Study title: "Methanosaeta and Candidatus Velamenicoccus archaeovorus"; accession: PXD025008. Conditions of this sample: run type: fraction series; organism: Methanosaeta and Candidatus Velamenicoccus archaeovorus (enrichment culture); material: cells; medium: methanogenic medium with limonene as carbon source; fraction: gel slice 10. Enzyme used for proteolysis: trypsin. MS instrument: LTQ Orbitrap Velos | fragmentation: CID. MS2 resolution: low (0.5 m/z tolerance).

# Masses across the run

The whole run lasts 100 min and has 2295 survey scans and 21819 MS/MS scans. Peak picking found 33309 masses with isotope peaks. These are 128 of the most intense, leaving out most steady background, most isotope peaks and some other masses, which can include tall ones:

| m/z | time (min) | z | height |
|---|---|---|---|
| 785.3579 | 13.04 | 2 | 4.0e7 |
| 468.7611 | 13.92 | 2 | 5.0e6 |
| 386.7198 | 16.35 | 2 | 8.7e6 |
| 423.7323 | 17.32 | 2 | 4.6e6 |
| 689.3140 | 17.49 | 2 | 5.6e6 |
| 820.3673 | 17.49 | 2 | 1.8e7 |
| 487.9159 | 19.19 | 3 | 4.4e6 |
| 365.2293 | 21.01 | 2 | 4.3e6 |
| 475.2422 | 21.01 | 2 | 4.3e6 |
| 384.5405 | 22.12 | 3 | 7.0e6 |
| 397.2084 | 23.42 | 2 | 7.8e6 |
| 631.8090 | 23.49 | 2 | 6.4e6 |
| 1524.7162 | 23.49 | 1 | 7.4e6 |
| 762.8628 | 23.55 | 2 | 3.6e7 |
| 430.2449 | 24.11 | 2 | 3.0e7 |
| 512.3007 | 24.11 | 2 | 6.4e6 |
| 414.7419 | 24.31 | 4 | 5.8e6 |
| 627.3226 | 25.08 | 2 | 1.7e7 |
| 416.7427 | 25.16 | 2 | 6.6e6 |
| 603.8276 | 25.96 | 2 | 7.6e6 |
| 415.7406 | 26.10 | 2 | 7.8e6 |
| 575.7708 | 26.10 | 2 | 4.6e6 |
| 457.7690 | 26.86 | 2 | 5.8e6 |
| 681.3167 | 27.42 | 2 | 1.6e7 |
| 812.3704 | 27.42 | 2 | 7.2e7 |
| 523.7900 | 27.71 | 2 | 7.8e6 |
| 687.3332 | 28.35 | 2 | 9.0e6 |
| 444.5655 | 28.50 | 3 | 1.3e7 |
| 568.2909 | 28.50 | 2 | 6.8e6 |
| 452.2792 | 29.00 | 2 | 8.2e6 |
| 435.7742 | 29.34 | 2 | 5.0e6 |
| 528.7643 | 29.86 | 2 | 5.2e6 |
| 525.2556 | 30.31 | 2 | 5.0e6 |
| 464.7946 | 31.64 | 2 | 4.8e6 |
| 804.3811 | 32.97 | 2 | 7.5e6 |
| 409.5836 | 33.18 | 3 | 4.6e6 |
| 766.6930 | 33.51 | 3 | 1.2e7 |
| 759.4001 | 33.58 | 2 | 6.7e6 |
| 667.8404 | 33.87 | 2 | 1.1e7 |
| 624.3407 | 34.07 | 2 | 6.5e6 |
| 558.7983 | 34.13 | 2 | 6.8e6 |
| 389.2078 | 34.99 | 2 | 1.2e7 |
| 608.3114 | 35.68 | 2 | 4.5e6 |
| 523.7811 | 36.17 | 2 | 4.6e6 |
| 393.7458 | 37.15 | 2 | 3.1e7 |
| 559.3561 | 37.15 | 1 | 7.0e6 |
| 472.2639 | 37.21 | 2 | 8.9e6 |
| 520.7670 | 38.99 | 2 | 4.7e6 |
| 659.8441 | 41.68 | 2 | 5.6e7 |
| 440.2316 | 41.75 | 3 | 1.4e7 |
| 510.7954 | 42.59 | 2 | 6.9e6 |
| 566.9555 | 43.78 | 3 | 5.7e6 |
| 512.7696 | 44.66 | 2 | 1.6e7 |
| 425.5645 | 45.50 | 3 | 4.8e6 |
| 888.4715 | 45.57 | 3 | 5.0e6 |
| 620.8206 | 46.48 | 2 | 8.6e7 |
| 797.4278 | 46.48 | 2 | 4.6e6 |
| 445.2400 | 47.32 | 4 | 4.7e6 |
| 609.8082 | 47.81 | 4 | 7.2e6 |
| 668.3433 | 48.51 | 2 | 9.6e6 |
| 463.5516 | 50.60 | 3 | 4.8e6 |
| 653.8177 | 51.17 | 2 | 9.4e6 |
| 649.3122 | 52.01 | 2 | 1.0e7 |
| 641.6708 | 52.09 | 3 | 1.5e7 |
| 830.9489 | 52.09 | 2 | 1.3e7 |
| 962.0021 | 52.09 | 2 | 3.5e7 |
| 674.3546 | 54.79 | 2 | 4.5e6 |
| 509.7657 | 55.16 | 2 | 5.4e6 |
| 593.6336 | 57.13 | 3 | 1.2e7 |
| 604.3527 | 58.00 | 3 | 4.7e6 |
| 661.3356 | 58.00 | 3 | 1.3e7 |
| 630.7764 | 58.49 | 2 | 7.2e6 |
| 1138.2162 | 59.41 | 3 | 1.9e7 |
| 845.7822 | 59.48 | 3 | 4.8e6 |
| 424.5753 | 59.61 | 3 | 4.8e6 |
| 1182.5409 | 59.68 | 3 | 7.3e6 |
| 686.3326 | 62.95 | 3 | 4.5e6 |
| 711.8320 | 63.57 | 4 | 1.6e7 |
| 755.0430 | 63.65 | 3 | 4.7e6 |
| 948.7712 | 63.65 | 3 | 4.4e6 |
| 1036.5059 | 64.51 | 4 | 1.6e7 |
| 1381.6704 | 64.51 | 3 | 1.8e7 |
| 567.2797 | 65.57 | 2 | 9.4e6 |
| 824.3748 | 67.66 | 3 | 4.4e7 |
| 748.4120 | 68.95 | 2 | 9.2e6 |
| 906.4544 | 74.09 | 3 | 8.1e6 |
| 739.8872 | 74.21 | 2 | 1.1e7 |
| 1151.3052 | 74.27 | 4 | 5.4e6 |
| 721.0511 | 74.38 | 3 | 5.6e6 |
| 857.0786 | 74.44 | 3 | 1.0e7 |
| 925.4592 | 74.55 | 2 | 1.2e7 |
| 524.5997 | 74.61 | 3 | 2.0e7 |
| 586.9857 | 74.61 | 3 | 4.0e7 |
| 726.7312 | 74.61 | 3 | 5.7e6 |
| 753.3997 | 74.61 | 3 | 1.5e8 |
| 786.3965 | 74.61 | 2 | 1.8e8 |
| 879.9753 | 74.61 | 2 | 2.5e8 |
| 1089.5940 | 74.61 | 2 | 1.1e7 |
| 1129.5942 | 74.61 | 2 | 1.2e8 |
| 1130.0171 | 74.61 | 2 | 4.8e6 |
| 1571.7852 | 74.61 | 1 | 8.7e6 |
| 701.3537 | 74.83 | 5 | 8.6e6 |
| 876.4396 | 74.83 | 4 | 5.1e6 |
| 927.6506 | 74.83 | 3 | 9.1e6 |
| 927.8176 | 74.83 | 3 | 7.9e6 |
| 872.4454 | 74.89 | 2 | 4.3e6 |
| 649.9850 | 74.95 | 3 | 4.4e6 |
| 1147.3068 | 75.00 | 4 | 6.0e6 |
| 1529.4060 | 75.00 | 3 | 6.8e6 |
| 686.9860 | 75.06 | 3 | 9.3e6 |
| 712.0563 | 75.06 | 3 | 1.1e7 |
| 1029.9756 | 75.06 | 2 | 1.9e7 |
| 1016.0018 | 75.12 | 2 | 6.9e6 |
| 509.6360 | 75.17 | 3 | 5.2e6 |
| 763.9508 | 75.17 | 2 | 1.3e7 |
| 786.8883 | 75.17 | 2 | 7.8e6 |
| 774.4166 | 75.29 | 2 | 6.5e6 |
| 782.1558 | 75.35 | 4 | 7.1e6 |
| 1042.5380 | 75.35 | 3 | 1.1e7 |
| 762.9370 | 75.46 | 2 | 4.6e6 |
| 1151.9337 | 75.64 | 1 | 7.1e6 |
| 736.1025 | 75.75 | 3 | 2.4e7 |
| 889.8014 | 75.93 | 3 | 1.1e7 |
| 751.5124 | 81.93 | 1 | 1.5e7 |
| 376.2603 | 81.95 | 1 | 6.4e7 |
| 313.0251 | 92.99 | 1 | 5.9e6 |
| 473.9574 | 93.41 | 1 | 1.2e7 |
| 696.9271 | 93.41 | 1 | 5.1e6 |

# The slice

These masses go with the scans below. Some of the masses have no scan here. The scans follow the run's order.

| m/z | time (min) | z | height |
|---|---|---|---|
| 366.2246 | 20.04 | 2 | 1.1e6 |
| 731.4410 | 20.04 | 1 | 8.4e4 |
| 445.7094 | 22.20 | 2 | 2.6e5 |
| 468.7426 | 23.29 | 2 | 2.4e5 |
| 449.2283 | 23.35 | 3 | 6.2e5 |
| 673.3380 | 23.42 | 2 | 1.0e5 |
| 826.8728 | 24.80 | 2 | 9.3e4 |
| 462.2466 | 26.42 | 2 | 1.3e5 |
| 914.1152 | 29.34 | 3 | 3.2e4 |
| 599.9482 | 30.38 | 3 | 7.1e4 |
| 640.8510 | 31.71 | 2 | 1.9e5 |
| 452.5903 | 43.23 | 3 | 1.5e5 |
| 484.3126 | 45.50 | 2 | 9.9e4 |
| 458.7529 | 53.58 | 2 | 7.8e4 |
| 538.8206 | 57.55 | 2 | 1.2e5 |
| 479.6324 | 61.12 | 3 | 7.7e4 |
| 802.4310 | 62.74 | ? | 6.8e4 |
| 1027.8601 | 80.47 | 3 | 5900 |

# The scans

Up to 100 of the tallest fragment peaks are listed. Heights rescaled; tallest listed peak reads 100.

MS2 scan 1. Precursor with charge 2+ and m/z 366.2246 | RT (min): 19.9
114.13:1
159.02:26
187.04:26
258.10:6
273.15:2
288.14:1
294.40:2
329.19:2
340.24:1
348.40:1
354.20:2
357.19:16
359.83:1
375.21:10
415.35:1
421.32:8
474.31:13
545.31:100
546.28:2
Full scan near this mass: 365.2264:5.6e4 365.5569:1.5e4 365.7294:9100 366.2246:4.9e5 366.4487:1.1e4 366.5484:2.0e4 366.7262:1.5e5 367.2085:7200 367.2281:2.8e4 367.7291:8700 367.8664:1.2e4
Fragment annotation: 545.31 = y5, 159.02 = a2, 187.04 = b2, 474.31 = y4, 375.21 = y3, 258.10 = b3, 546.28 = y5 isotope, 288.14 = y2
First choice: SVAVSIR
Conf.: firm, 99%

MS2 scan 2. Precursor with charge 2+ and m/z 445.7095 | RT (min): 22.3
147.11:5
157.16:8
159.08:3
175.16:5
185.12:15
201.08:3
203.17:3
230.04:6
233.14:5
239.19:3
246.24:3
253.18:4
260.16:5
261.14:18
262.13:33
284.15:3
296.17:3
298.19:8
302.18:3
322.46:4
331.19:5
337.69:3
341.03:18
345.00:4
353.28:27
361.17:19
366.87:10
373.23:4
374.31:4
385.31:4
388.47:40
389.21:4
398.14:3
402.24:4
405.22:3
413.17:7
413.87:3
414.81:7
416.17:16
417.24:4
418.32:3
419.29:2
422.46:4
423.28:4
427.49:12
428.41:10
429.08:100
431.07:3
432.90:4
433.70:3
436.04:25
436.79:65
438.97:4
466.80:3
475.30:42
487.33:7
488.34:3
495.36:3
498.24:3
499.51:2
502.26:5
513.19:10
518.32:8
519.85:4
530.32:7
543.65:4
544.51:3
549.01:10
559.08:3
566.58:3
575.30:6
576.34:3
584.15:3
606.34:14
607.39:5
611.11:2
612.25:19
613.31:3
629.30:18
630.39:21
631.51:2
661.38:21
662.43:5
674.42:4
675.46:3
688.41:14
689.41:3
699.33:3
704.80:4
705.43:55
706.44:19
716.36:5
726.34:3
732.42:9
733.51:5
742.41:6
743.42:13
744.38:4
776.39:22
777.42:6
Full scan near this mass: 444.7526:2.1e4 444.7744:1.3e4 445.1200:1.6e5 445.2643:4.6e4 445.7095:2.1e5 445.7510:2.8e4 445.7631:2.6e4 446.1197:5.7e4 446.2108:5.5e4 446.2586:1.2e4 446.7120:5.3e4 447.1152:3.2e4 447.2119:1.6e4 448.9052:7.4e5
Fragment annotation: 436.79 = precursor-H2O++, 475.30 = y4, 388.47 = y6++, 262.13 = y2, 776.39 = y6, 661.38 = y5, 361.17 = y3, 612.25 = b6-NH3, 629.30 = b6, 416.17 = b4, 513.19 = b5-NH3, 157.16 = y1-H2O, 777.42 = y6 isotope, 230.04 = b3, 175.16 = y1, 716.36 = b7, 662.43 = y5 isotope, 398.14 = b4-H2O, 613.31 = b6-NH3 isotope, 159.08 = Imm-W, 699.33 = b7-NH3
First choice: GGDWNVSR
Conf.: firm, 99%

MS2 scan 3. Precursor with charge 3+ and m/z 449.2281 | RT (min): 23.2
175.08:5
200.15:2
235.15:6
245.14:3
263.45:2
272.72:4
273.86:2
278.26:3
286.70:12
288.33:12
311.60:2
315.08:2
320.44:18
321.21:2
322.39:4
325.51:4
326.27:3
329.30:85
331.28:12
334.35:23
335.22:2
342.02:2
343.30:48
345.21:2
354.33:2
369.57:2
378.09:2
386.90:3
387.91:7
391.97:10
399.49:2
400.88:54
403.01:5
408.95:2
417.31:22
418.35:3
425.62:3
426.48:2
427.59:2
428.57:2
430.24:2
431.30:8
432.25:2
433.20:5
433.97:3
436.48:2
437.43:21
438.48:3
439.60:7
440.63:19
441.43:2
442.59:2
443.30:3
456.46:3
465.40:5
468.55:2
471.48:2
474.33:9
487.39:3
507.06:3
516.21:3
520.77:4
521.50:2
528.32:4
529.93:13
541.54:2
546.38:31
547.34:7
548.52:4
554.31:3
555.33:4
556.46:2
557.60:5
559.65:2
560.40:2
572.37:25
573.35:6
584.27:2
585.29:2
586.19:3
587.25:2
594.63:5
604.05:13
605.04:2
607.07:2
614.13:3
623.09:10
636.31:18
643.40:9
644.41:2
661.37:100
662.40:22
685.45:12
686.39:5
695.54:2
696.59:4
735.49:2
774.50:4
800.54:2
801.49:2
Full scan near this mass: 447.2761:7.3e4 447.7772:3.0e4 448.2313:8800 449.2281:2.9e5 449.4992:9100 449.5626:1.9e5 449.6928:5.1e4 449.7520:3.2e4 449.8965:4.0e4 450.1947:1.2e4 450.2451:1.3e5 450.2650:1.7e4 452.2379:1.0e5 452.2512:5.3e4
Fragment annotation: 661.37 = y5, 400.88 = b7++, 343.30 = b6++, 546.38 = y4, 572.37 = b5, 334.35 = b6-H2O++, 662.40 = y5 isotope, 417.31 = y3, 529.93 = b9++, 331.28 = y5++, 288.33 = y2, 685.45 = b6, 286.70 = b5++, 623.09 = y10++, 391.97 = b7-H2O++, 643.40 = y5-H2O, 547.34 = y4 isotope, 573.35 = b5 isotope, 686.39 = b6 isotope, 774.50 = y6, 528.32 = y4-H2O, 418.35 = y3 isotope, 800.54 = b7
First choice: TGRQEIDEELR
Conf.: firm, 99%

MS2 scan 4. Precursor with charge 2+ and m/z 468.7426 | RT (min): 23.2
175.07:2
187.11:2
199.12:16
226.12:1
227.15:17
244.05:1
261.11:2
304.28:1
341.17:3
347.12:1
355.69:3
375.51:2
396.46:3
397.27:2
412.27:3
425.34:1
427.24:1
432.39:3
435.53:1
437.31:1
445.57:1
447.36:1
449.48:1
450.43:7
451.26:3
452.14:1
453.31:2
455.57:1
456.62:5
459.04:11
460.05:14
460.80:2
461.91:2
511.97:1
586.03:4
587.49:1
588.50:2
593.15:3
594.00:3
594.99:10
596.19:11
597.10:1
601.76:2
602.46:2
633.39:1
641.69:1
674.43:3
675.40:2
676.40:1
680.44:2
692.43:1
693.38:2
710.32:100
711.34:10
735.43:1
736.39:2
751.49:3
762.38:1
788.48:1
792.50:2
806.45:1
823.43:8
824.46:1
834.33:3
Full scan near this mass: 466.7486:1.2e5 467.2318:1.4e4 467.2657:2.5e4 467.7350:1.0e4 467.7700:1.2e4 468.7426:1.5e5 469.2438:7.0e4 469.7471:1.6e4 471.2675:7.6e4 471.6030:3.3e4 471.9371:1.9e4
Fragment annotation: 710.32 = y5, 227.15 = b2, 199.12 = a2, 460.05 = precursor-H2O++, 596.19 = y4, 711.34 = y5 isotope, 823.43 = y6, 341.17 = b3, 412.27 = y6++, 355.69 = y5++, 175.07 = y1, 597.10 = y4 isotope, 824.46 = y6 isotope
First choice: ILNEYER
Conf.: firm, 98%

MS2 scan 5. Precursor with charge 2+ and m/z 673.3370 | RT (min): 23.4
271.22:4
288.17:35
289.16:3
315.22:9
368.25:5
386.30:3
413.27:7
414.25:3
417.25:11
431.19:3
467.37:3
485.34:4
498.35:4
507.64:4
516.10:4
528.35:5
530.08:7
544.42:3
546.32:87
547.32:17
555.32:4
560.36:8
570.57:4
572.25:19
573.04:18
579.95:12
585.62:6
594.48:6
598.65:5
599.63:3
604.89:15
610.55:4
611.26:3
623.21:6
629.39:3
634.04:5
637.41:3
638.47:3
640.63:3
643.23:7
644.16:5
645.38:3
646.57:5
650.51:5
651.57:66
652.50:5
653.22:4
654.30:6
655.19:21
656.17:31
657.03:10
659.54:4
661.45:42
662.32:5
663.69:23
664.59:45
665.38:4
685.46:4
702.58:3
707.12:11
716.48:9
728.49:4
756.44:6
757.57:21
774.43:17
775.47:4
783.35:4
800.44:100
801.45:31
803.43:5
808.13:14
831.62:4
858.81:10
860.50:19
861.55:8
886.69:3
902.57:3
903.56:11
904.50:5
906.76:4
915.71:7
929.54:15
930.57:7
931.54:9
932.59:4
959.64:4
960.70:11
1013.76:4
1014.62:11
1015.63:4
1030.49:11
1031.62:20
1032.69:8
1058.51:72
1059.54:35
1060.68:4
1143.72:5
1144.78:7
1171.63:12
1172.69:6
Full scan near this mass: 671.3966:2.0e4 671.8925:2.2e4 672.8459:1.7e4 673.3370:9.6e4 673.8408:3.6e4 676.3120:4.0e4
Same neutral mass as scan 3, in a different charge state and at about the same time. Shared peaks include that scan's b5, b6, b7, y2, y3, y4, y5 and y6.
Fragment annotation: 800.44 = b7, 546.32 = y4, 1058.51 = b9, 664.59 = precursor-H2O++, 661.45 = y5, 288.17 = y2, 1059.54 = b9 isotope, 801.45 = b7 isotope, 1031.62 = y8, 572.25 = b5, 547.32 = y4 isotope, 774.43 = y6, 929.54 = b8, 1171.63 = b10, 1030.49 = a9, 417.25 = y3, 903.56 = y7, 315.22 = b3, 1032.69 = y8 isotope, 930.57 = b8 isotope, 1172.69 = b10 isotope, 756.44 = y6-H2O, 528.35 = y4-H2O, 662.32 = y5 isotope, 904.50 = y7 isotope, 685.46 = b6, 775.47 = y6 isotope, 271.22 = y2-NH3, 783.35 = b7-NH3, 555.32 = b5-NH3
First choice: TGRQEIDEELR
Conf.: firm, 99%

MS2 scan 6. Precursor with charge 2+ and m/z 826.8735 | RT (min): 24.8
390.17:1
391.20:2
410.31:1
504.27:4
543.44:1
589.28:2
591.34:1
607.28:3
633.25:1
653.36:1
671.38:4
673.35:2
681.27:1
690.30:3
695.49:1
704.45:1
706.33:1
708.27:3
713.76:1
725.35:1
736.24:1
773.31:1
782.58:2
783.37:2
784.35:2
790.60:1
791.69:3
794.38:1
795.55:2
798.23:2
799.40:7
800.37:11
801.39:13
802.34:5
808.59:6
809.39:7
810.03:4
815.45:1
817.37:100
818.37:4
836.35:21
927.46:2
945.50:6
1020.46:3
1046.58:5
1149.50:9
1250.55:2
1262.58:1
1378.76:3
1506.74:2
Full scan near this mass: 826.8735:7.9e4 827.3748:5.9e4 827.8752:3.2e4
Fragment annotation: 817.37 = y7, 836.35 = b7, 800.37 = y7-NH3, 1149.50 = b10, 799.40 = y7-H2O, 945.50 = y8, 1046.58 = y9, 504.27 = y4, 690.30 = b6-H2O, 1378.76 = b12, 708.27 = b6, 607.28 = b5, 1020.46 = b9, 1506.74 = b13, 1250.55 = b11, 633.25 = y5
First choice: YLNSETQPSETQQQ
Conf.: firm, 99%

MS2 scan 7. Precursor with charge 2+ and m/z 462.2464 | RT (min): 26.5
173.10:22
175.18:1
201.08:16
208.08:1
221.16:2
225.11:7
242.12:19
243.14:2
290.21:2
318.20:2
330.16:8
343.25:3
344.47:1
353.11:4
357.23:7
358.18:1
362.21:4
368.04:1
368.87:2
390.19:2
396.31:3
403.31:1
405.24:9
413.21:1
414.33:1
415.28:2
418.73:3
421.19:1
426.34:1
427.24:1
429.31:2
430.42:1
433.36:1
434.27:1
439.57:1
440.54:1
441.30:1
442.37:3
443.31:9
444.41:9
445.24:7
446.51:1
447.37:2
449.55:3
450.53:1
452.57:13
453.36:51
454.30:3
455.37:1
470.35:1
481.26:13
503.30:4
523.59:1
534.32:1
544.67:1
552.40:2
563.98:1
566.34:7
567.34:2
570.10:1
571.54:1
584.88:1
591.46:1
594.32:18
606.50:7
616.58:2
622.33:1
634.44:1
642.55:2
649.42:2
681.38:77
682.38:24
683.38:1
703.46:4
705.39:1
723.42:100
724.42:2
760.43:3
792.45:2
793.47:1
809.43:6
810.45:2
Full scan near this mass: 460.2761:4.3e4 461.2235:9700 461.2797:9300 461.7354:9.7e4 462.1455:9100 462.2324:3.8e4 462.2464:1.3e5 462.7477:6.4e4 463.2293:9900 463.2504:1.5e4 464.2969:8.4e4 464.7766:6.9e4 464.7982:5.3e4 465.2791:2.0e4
Fragment annotation: 723.42 = y6, 453.36 = precursor-H2O++, 173.10 = a2, 594.32 = y5, 201.08 = b2, 481.26 = y4, 443.31 = b4, 330.16 = b3, 362.21 = y6++, 760.43 = b7-NH3, 418.73 = y7++, 318.20 = y3, 724.42 = y6 isotope
First choice: SIEIYNGK
Conf.: firm, 98%

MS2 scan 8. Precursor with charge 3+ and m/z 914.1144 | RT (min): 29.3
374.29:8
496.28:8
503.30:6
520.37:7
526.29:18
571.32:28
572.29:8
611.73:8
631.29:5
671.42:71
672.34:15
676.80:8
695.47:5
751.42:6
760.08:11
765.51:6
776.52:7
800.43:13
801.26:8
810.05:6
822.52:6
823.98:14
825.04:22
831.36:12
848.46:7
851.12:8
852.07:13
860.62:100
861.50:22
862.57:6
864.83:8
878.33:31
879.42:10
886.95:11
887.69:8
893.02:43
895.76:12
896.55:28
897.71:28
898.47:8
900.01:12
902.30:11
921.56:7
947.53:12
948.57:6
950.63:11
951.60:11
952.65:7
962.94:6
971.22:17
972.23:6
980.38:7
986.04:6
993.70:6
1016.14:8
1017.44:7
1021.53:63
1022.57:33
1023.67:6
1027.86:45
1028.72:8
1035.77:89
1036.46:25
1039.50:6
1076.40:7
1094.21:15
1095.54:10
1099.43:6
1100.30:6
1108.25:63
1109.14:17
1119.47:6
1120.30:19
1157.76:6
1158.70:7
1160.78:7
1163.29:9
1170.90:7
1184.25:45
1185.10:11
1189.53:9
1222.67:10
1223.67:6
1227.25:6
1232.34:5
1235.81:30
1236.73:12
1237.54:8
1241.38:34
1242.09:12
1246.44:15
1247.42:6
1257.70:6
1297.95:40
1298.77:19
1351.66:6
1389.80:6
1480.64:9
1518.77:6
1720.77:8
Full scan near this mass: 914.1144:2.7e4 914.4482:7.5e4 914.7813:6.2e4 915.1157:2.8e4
Fragment annotation: 860.62 = y15++, 1035.77 = b19++, 671.42 = y6, 1021.53 = b10, 1108.25 = y20++, 1184.25 = b22++, 1297.95 = b24++, 1241.38 = b23++, 1022.57 = b10 isotope, 897.71 = b17++, 526.29 = b5, 971.22 = b18++, 672.34 = y6 isotope, 1094.21 = y9, 823.98 = b16++, 800.43 = y7, 947.53 = y8, 895.76 = y16++, 950.63 = b9, 886.95 = y16-H2O++, 760.08 = b15++, 1222.67 = y10, 1189.53 = b12, 1480.64 = y12, 611.73 = y10++, 374.29 = y3, 801.26 = y7 isotope, 1076.40 = y9-H2O, 776.52 = y13++, 1157.76 = y21++, 751.42 = b7, 948.57 = y8 isotope, 1389.80 = b14, 1351.66 = y11, 503.30 = y4, 1518.77 = b15, 1119.47 = b21++, 1223.67 = y10 isotope, 695.47 = b14++
First choice: KVAQVPQQAAPAAEEQM[+15.9949]M[+15.9949]EPAENLK
Conf.: firm, 99%

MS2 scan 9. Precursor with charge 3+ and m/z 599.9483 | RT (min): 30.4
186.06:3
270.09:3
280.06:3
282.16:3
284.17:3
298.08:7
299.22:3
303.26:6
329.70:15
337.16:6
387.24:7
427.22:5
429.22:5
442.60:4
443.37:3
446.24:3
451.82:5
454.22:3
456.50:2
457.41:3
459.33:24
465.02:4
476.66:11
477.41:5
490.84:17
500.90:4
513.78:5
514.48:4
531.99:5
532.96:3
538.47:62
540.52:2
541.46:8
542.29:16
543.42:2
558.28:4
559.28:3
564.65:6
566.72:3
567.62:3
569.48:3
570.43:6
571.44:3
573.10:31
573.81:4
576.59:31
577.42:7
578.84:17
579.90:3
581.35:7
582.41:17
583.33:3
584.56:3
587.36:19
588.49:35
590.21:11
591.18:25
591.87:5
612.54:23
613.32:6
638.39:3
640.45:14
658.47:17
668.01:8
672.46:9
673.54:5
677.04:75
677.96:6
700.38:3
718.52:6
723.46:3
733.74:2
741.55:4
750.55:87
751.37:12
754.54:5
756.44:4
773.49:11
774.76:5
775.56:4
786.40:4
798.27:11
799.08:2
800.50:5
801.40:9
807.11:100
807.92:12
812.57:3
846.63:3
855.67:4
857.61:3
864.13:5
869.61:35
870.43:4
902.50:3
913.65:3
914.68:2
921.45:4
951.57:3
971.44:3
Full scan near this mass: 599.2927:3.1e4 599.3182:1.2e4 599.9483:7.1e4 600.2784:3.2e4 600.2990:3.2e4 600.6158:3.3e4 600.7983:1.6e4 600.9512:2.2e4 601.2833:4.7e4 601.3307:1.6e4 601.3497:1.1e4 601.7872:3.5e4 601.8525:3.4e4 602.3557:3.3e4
Fragment annotation: 807.11 = y14++, 750.55 = y13++, 677.04 = y12++, 538.47 = y14+++, 576.59 = y15+++ or y10++, 612.54 = y11++, 476.66 = y8++, 186.06 = b2, 446.24 = b4, 638.39 = y5
First choice: ANLM[+15.9949]EAAEGEKFENTK
Conf.: firm, 99%

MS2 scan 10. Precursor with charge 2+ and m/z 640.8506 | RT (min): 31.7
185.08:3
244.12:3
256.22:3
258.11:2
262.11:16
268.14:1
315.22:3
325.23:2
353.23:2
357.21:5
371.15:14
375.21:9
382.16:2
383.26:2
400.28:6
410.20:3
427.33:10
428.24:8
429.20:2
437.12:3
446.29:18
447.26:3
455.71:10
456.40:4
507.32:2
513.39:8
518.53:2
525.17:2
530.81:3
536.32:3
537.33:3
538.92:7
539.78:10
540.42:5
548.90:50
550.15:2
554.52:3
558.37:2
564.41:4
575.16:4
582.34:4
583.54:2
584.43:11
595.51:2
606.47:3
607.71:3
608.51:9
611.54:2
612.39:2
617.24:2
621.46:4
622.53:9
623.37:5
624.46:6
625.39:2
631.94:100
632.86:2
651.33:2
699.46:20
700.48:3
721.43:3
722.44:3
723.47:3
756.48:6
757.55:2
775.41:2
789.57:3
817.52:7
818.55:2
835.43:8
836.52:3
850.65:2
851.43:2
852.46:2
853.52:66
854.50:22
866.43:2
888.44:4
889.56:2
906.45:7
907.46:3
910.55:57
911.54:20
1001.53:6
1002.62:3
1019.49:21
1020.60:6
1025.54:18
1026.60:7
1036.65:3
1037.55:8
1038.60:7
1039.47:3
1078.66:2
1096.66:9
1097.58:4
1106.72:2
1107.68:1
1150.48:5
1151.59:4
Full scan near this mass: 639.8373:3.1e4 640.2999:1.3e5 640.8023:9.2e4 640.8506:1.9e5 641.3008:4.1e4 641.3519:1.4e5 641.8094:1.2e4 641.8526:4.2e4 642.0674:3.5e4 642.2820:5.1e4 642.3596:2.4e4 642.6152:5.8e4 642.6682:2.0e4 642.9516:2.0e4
Fragment annotation: 631.94 = precursor-H2O++, 853.52 = y9, 910.55 = y10, 548.90 = y12++, 854.50 = y9 isotope, 1019.49 = b12, 911.54 = y10 isotope, 699.46 = y7, 1025.54 = y11, 446.29 = y4, 262.11 = y2, 371.15 = b4, 584.43 = y13++, 455.71 = y10++, 539.78 = y12-H2O++, 427.33 = y9++, 375.21 = y3, 1096.66 = y12, 513.39 = y11++, 835.43 = b10, 906.45 = b11, 1026.60 = y11 isotope, 817.52 = b10-H2O, 400.28 = a5, 756.48 = y8, 1020.60 = b12 isotope, 1001.53 = b12-H2O, 624.46 = y6-H2O, 357.21 = y3-H2O, 582.34 = b7, 1097.58 = y12 isotope, 888.44 = b11-H2O, 700.48 = y7 isotope, 907.46 = b11 isotope, 410.20 = b5-H2O, 1002.62 = b12-H2O isotope, 256.22 = b3, 447.26 = y4 isotope, 244.12 = y2-H2O, 185.08 = b2, 507.32 = b6-H2O, 818.55 = b10-H2O isotope, 353.23 = b4-H2O, 889.56 = b11-H2O isotope, 757.55 = y8 isotope, 583.54 = b7 isotope
First choice: IAADGPGGPVAISR
Conf.: firm, 99%

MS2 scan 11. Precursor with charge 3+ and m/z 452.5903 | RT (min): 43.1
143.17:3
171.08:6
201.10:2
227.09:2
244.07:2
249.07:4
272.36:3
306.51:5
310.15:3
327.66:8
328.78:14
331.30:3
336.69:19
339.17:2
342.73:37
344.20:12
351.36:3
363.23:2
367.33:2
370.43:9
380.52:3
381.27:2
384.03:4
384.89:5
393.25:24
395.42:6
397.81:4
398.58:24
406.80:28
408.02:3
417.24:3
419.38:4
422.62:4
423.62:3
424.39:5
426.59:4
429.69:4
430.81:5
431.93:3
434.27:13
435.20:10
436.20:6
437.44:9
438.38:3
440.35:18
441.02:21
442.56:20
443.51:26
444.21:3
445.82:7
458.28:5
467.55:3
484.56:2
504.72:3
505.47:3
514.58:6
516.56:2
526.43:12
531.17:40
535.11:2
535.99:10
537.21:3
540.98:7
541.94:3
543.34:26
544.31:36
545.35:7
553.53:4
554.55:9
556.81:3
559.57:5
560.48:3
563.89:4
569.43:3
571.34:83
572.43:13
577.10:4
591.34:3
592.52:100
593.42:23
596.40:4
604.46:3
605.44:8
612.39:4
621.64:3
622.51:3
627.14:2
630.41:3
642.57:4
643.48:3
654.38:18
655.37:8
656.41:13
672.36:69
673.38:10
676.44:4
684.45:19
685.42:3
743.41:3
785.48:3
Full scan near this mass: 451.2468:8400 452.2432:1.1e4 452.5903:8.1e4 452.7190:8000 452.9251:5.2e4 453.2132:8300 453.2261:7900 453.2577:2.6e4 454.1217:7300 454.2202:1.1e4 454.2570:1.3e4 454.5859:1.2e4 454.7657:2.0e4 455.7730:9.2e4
Fragment annotation: 571.34 = b5, 672.36 = y5, 342.73 = b6++, 544.31 = y4, 406.80 = b7++, 393.25 = y6++, 336.69 = y5++, 684.45 = b6, 440.35 = b4-H2O or y3-NH3, 654.38 = y5-H2O, 572.43 = b5 isotope, 673.38 = y5 isotope, 327.66 = y5-H2O++, 545.35 = y4 isotope, 458.28 = b4, 785.48 = y6, 685.42 = b6 isotope, 310.15 = y2
First choice: KTVEIIQSFYK
Conf.: firm, 99%

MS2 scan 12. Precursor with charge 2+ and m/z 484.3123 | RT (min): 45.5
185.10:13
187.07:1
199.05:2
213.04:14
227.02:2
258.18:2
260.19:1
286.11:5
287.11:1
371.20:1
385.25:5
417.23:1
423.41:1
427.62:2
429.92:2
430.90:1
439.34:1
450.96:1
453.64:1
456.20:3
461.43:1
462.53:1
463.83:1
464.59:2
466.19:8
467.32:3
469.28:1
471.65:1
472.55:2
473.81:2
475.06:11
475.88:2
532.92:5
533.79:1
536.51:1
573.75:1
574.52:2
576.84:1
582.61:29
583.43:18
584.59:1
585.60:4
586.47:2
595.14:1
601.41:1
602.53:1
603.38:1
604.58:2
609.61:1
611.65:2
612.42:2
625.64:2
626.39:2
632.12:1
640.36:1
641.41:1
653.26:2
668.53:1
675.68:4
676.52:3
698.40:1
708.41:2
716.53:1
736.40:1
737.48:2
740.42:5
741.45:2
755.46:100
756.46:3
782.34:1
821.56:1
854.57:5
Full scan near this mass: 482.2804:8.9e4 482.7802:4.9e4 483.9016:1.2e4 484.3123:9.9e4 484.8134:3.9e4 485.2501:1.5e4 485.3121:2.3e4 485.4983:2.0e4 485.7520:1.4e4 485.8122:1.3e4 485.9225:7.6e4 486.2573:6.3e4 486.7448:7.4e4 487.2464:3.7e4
Fragment annotation: 755.46 = y7, 583.43 = y5, 213.04 = b2, 185.10 = a2, 475.06 = precursor-H2O++, 854.57 = y8, 385.25 = b4, 756.46 = y7 isotope, 584.59 = y5 isotope
First choice: IVGDPLILK
Conf.: firm, 99%

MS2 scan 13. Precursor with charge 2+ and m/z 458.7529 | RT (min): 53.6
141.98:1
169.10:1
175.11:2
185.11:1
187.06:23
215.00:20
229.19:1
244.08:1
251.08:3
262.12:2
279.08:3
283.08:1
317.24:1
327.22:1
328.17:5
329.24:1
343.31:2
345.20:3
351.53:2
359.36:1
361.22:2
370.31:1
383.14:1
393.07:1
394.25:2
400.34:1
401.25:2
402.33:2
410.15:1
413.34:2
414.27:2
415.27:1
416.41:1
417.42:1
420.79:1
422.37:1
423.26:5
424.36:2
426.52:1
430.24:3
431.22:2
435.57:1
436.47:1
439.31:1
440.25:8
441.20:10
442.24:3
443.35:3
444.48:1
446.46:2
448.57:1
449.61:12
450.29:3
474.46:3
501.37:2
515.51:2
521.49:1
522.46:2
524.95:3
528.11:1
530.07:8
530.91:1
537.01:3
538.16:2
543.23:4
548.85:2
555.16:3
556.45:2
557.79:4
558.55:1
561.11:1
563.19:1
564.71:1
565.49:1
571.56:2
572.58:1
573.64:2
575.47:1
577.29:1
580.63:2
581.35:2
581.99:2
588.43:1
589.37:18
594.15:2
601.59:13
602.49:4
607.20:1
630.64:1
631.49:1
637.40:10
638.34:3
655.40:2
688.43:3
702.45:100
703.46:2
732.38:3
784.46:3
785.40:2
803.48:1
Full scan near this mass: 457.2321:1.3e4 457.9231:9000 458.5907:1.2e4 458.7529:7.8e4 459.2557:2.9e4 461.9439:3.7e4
Fragment annotation: 702.45 = y6, 187.06 = a2, 215.00 = b2, 589.37 = y5, 449.61 = precursor-H2O++, 637.40 = b6-H2O, 328.17 = b3, 474.46 = y4, 638.34 = b6-H2O isotope, 443.35 = b4, 784.46 = y7-NH3, 655.40 = b6, 262.12 = y2, 556.45 = b5, 703.46 = y6 isotope, 444.48 = b4 isotope
First choice: DVLDLVDK
Conf.: firm, 99%

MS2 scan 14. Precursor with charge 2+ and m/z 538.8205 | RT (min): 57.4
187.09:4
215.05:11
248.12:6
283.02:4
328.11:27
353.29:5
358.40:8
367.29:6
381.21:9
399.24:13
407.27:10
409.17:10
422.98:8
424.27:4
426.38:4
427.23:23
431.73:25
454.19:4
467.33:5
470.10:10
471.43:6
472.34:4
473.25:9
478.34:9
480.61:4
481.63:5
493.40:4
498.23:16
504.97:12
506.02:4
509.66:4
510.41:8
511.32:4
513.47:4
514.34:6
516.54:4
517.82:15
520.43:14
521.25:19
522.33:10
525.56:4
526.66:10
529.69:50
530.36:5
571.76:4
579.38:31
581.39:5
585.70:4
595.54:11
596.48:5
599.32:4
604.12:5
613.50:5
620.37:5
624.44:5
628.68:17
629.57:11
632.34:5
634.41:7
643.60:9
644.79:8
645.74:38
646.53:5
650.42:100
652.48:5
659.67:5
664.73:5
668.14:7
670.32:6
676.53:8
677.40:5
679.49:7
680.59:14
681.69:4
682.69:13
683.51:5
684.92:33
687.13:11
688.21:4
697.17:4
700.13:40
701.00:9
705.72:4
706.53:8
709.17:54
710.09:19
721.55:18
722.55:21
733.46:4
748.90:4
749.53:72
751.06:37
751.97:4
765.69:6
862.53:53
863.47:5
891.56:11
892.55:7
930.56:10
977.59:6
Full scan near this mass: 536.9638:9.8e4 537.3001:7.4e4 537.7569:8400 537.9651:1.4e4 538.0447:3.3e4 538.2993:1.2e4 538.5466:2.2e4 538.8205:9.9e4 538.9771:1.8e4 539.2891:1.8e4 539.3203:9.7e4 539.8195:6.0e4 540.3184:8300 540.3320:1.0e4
Fragment annotation: 650.42 = y6, 749.53 = y7, 862.53 = y8, 529.69 = precursor-H2O++, 579.38 = y5, 328.11 = b3, 431.73 = y8++, 427.23 = b4, 498.23 = b5, 399.24 = a4, 215.05 = b2, 409.17 = b4-H2O, 407.27 = y3, 930.56 = b9, 478.34 = y4, 670.32 = b7, 977.59 = y9, 632.34 = y6-H2O, 863.47 = y8 isotope, 581.39 = b6-H2O, 599.32 = b6, 187.09 = a2
First choice: VDIVATAFLK
Conf.: firm, 99%

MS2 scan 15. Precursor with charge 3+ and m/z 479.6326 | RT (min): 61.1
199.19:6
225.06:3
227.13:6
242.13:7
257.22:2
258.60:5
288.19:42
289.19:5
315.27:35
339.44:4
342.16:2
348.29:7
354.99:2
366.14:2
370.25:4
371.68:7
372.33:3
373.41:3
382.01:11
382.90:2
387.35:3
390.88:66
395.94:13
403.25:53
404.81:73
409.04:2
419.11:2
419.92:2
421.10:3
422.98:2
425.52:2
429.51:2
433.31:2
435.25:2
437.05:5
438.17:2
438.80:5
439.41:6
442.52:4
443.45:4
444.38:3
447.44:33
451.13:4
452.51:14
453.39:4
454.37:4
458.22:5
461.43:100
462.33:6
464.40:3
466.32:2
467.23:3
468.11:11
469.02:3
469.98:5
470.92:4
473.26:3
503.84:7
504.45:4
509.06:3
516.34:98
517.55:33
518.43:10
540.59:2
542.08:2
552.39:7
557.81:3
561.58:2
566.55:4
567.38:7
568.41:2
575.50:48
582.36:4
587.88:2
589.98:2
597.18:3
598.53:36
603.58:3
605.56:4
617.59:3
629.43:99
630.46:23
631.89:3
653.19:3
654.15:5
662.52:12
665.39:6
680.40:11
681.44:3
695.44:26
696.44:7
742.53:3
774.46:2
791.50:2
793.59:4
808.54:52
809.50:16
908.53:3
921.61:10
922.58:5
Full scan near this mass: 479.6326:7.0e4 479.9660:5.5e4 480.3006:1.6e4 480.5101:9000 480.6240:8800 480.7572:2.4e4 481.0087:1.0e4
Fragment annotation: 461.43 = b8++, 629.43 = y5, 516.34 = y4, 404.81 = b7++, 403.25 = y3, 808.54 = b7, 575.50 = b10++, 288.19 = y2, 598.53 = y10++, 315.27 = y5++, 695.44 = b6, 630.46 = y5 isotope, 809.50 = b7 isotope, 452.51 = b8-H2O++, 395.94 = b7-H2O++, 662.52 = y11++, 921.61 = b8, 696.44 = b6 isotope, 242.13 = b2, 922.58 = b8 isotope, 370.25 = b3, 582.36 = b5, 742.53 = y6, 467.23 = b4
First choice: LQKPDLILLDLR
Conf.: firm, 99%

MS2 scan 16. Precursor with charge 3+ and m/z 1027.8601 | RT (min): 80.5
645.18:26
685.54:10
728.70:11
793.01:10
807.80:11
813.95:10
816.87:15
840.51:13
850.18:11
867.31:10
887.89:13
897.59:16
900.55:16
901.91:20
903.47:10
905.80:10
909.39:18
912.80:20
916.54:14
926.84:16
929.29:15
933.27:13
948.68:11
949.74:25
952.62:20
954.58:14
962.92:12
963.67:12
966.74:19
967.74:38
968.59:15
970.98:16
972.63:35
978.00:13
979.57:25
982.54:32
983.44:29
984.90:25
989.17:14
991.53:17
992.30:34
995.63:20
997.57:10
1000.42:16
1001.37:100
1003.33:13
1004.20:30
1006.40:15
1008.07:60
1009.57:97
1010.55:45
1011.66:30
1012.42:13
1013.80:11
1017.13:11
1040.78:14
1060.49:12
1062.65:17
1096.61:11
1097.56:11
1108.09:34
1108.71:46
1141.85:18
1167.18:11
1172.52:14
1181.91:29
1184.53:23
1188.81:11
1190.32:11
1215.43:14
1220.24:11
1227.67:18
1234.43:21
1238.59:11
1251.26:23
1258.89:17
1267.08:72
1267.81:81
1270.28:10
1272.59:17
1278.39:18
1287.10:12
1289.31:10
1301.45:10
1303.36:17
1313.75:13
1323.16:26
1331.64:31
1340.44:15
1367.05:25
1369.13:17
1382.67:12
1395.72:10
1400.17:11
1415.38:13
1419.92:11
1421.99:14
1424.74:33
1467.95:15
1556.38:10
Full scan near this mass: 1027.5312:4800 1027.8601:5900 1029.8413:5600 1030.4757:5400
Fragment annotation: no ion series assigned
First choice: not identified

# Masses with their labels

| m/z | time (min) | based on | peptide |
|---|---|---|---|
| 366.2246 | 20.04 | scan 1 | SVAVSIR |
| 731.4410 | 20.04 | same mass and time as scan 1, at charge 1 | SVAVSIR |
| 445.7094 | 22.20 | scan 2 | GGDWNVSR |
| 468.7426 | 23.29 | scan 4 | ILNEYER |
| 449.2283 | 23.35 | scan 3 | TGRQEIDEELR |
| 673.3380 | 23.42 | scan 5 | TGRQEIDEELR |
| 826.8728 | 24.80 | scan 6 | YLNSETQPSETQQQ |
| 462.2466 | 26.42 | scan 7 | SIEIYNGK |
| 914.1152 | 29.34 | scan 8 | KVAQVPQQAAPAAEEQM[+15.9949]M[+15.9949]EPAENLK |
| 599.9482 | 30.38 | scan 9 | ANLM[+15.9949]EAAEGEKFENTK |
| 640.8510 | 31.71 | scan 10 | IAADGPGGPVAISR |
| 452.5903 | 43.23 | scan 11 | KTVEIIQSFYK |
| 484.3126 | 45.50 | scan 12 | IVGDPLILK |
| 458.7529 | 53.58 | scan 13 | DVLDLVDK |
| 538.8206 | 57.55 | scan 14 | VDIVATAFLK |
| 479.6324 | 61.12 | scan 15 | LQKPDLILLDLR |
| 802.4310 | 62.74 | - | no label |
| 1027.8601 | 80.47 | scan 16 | no label |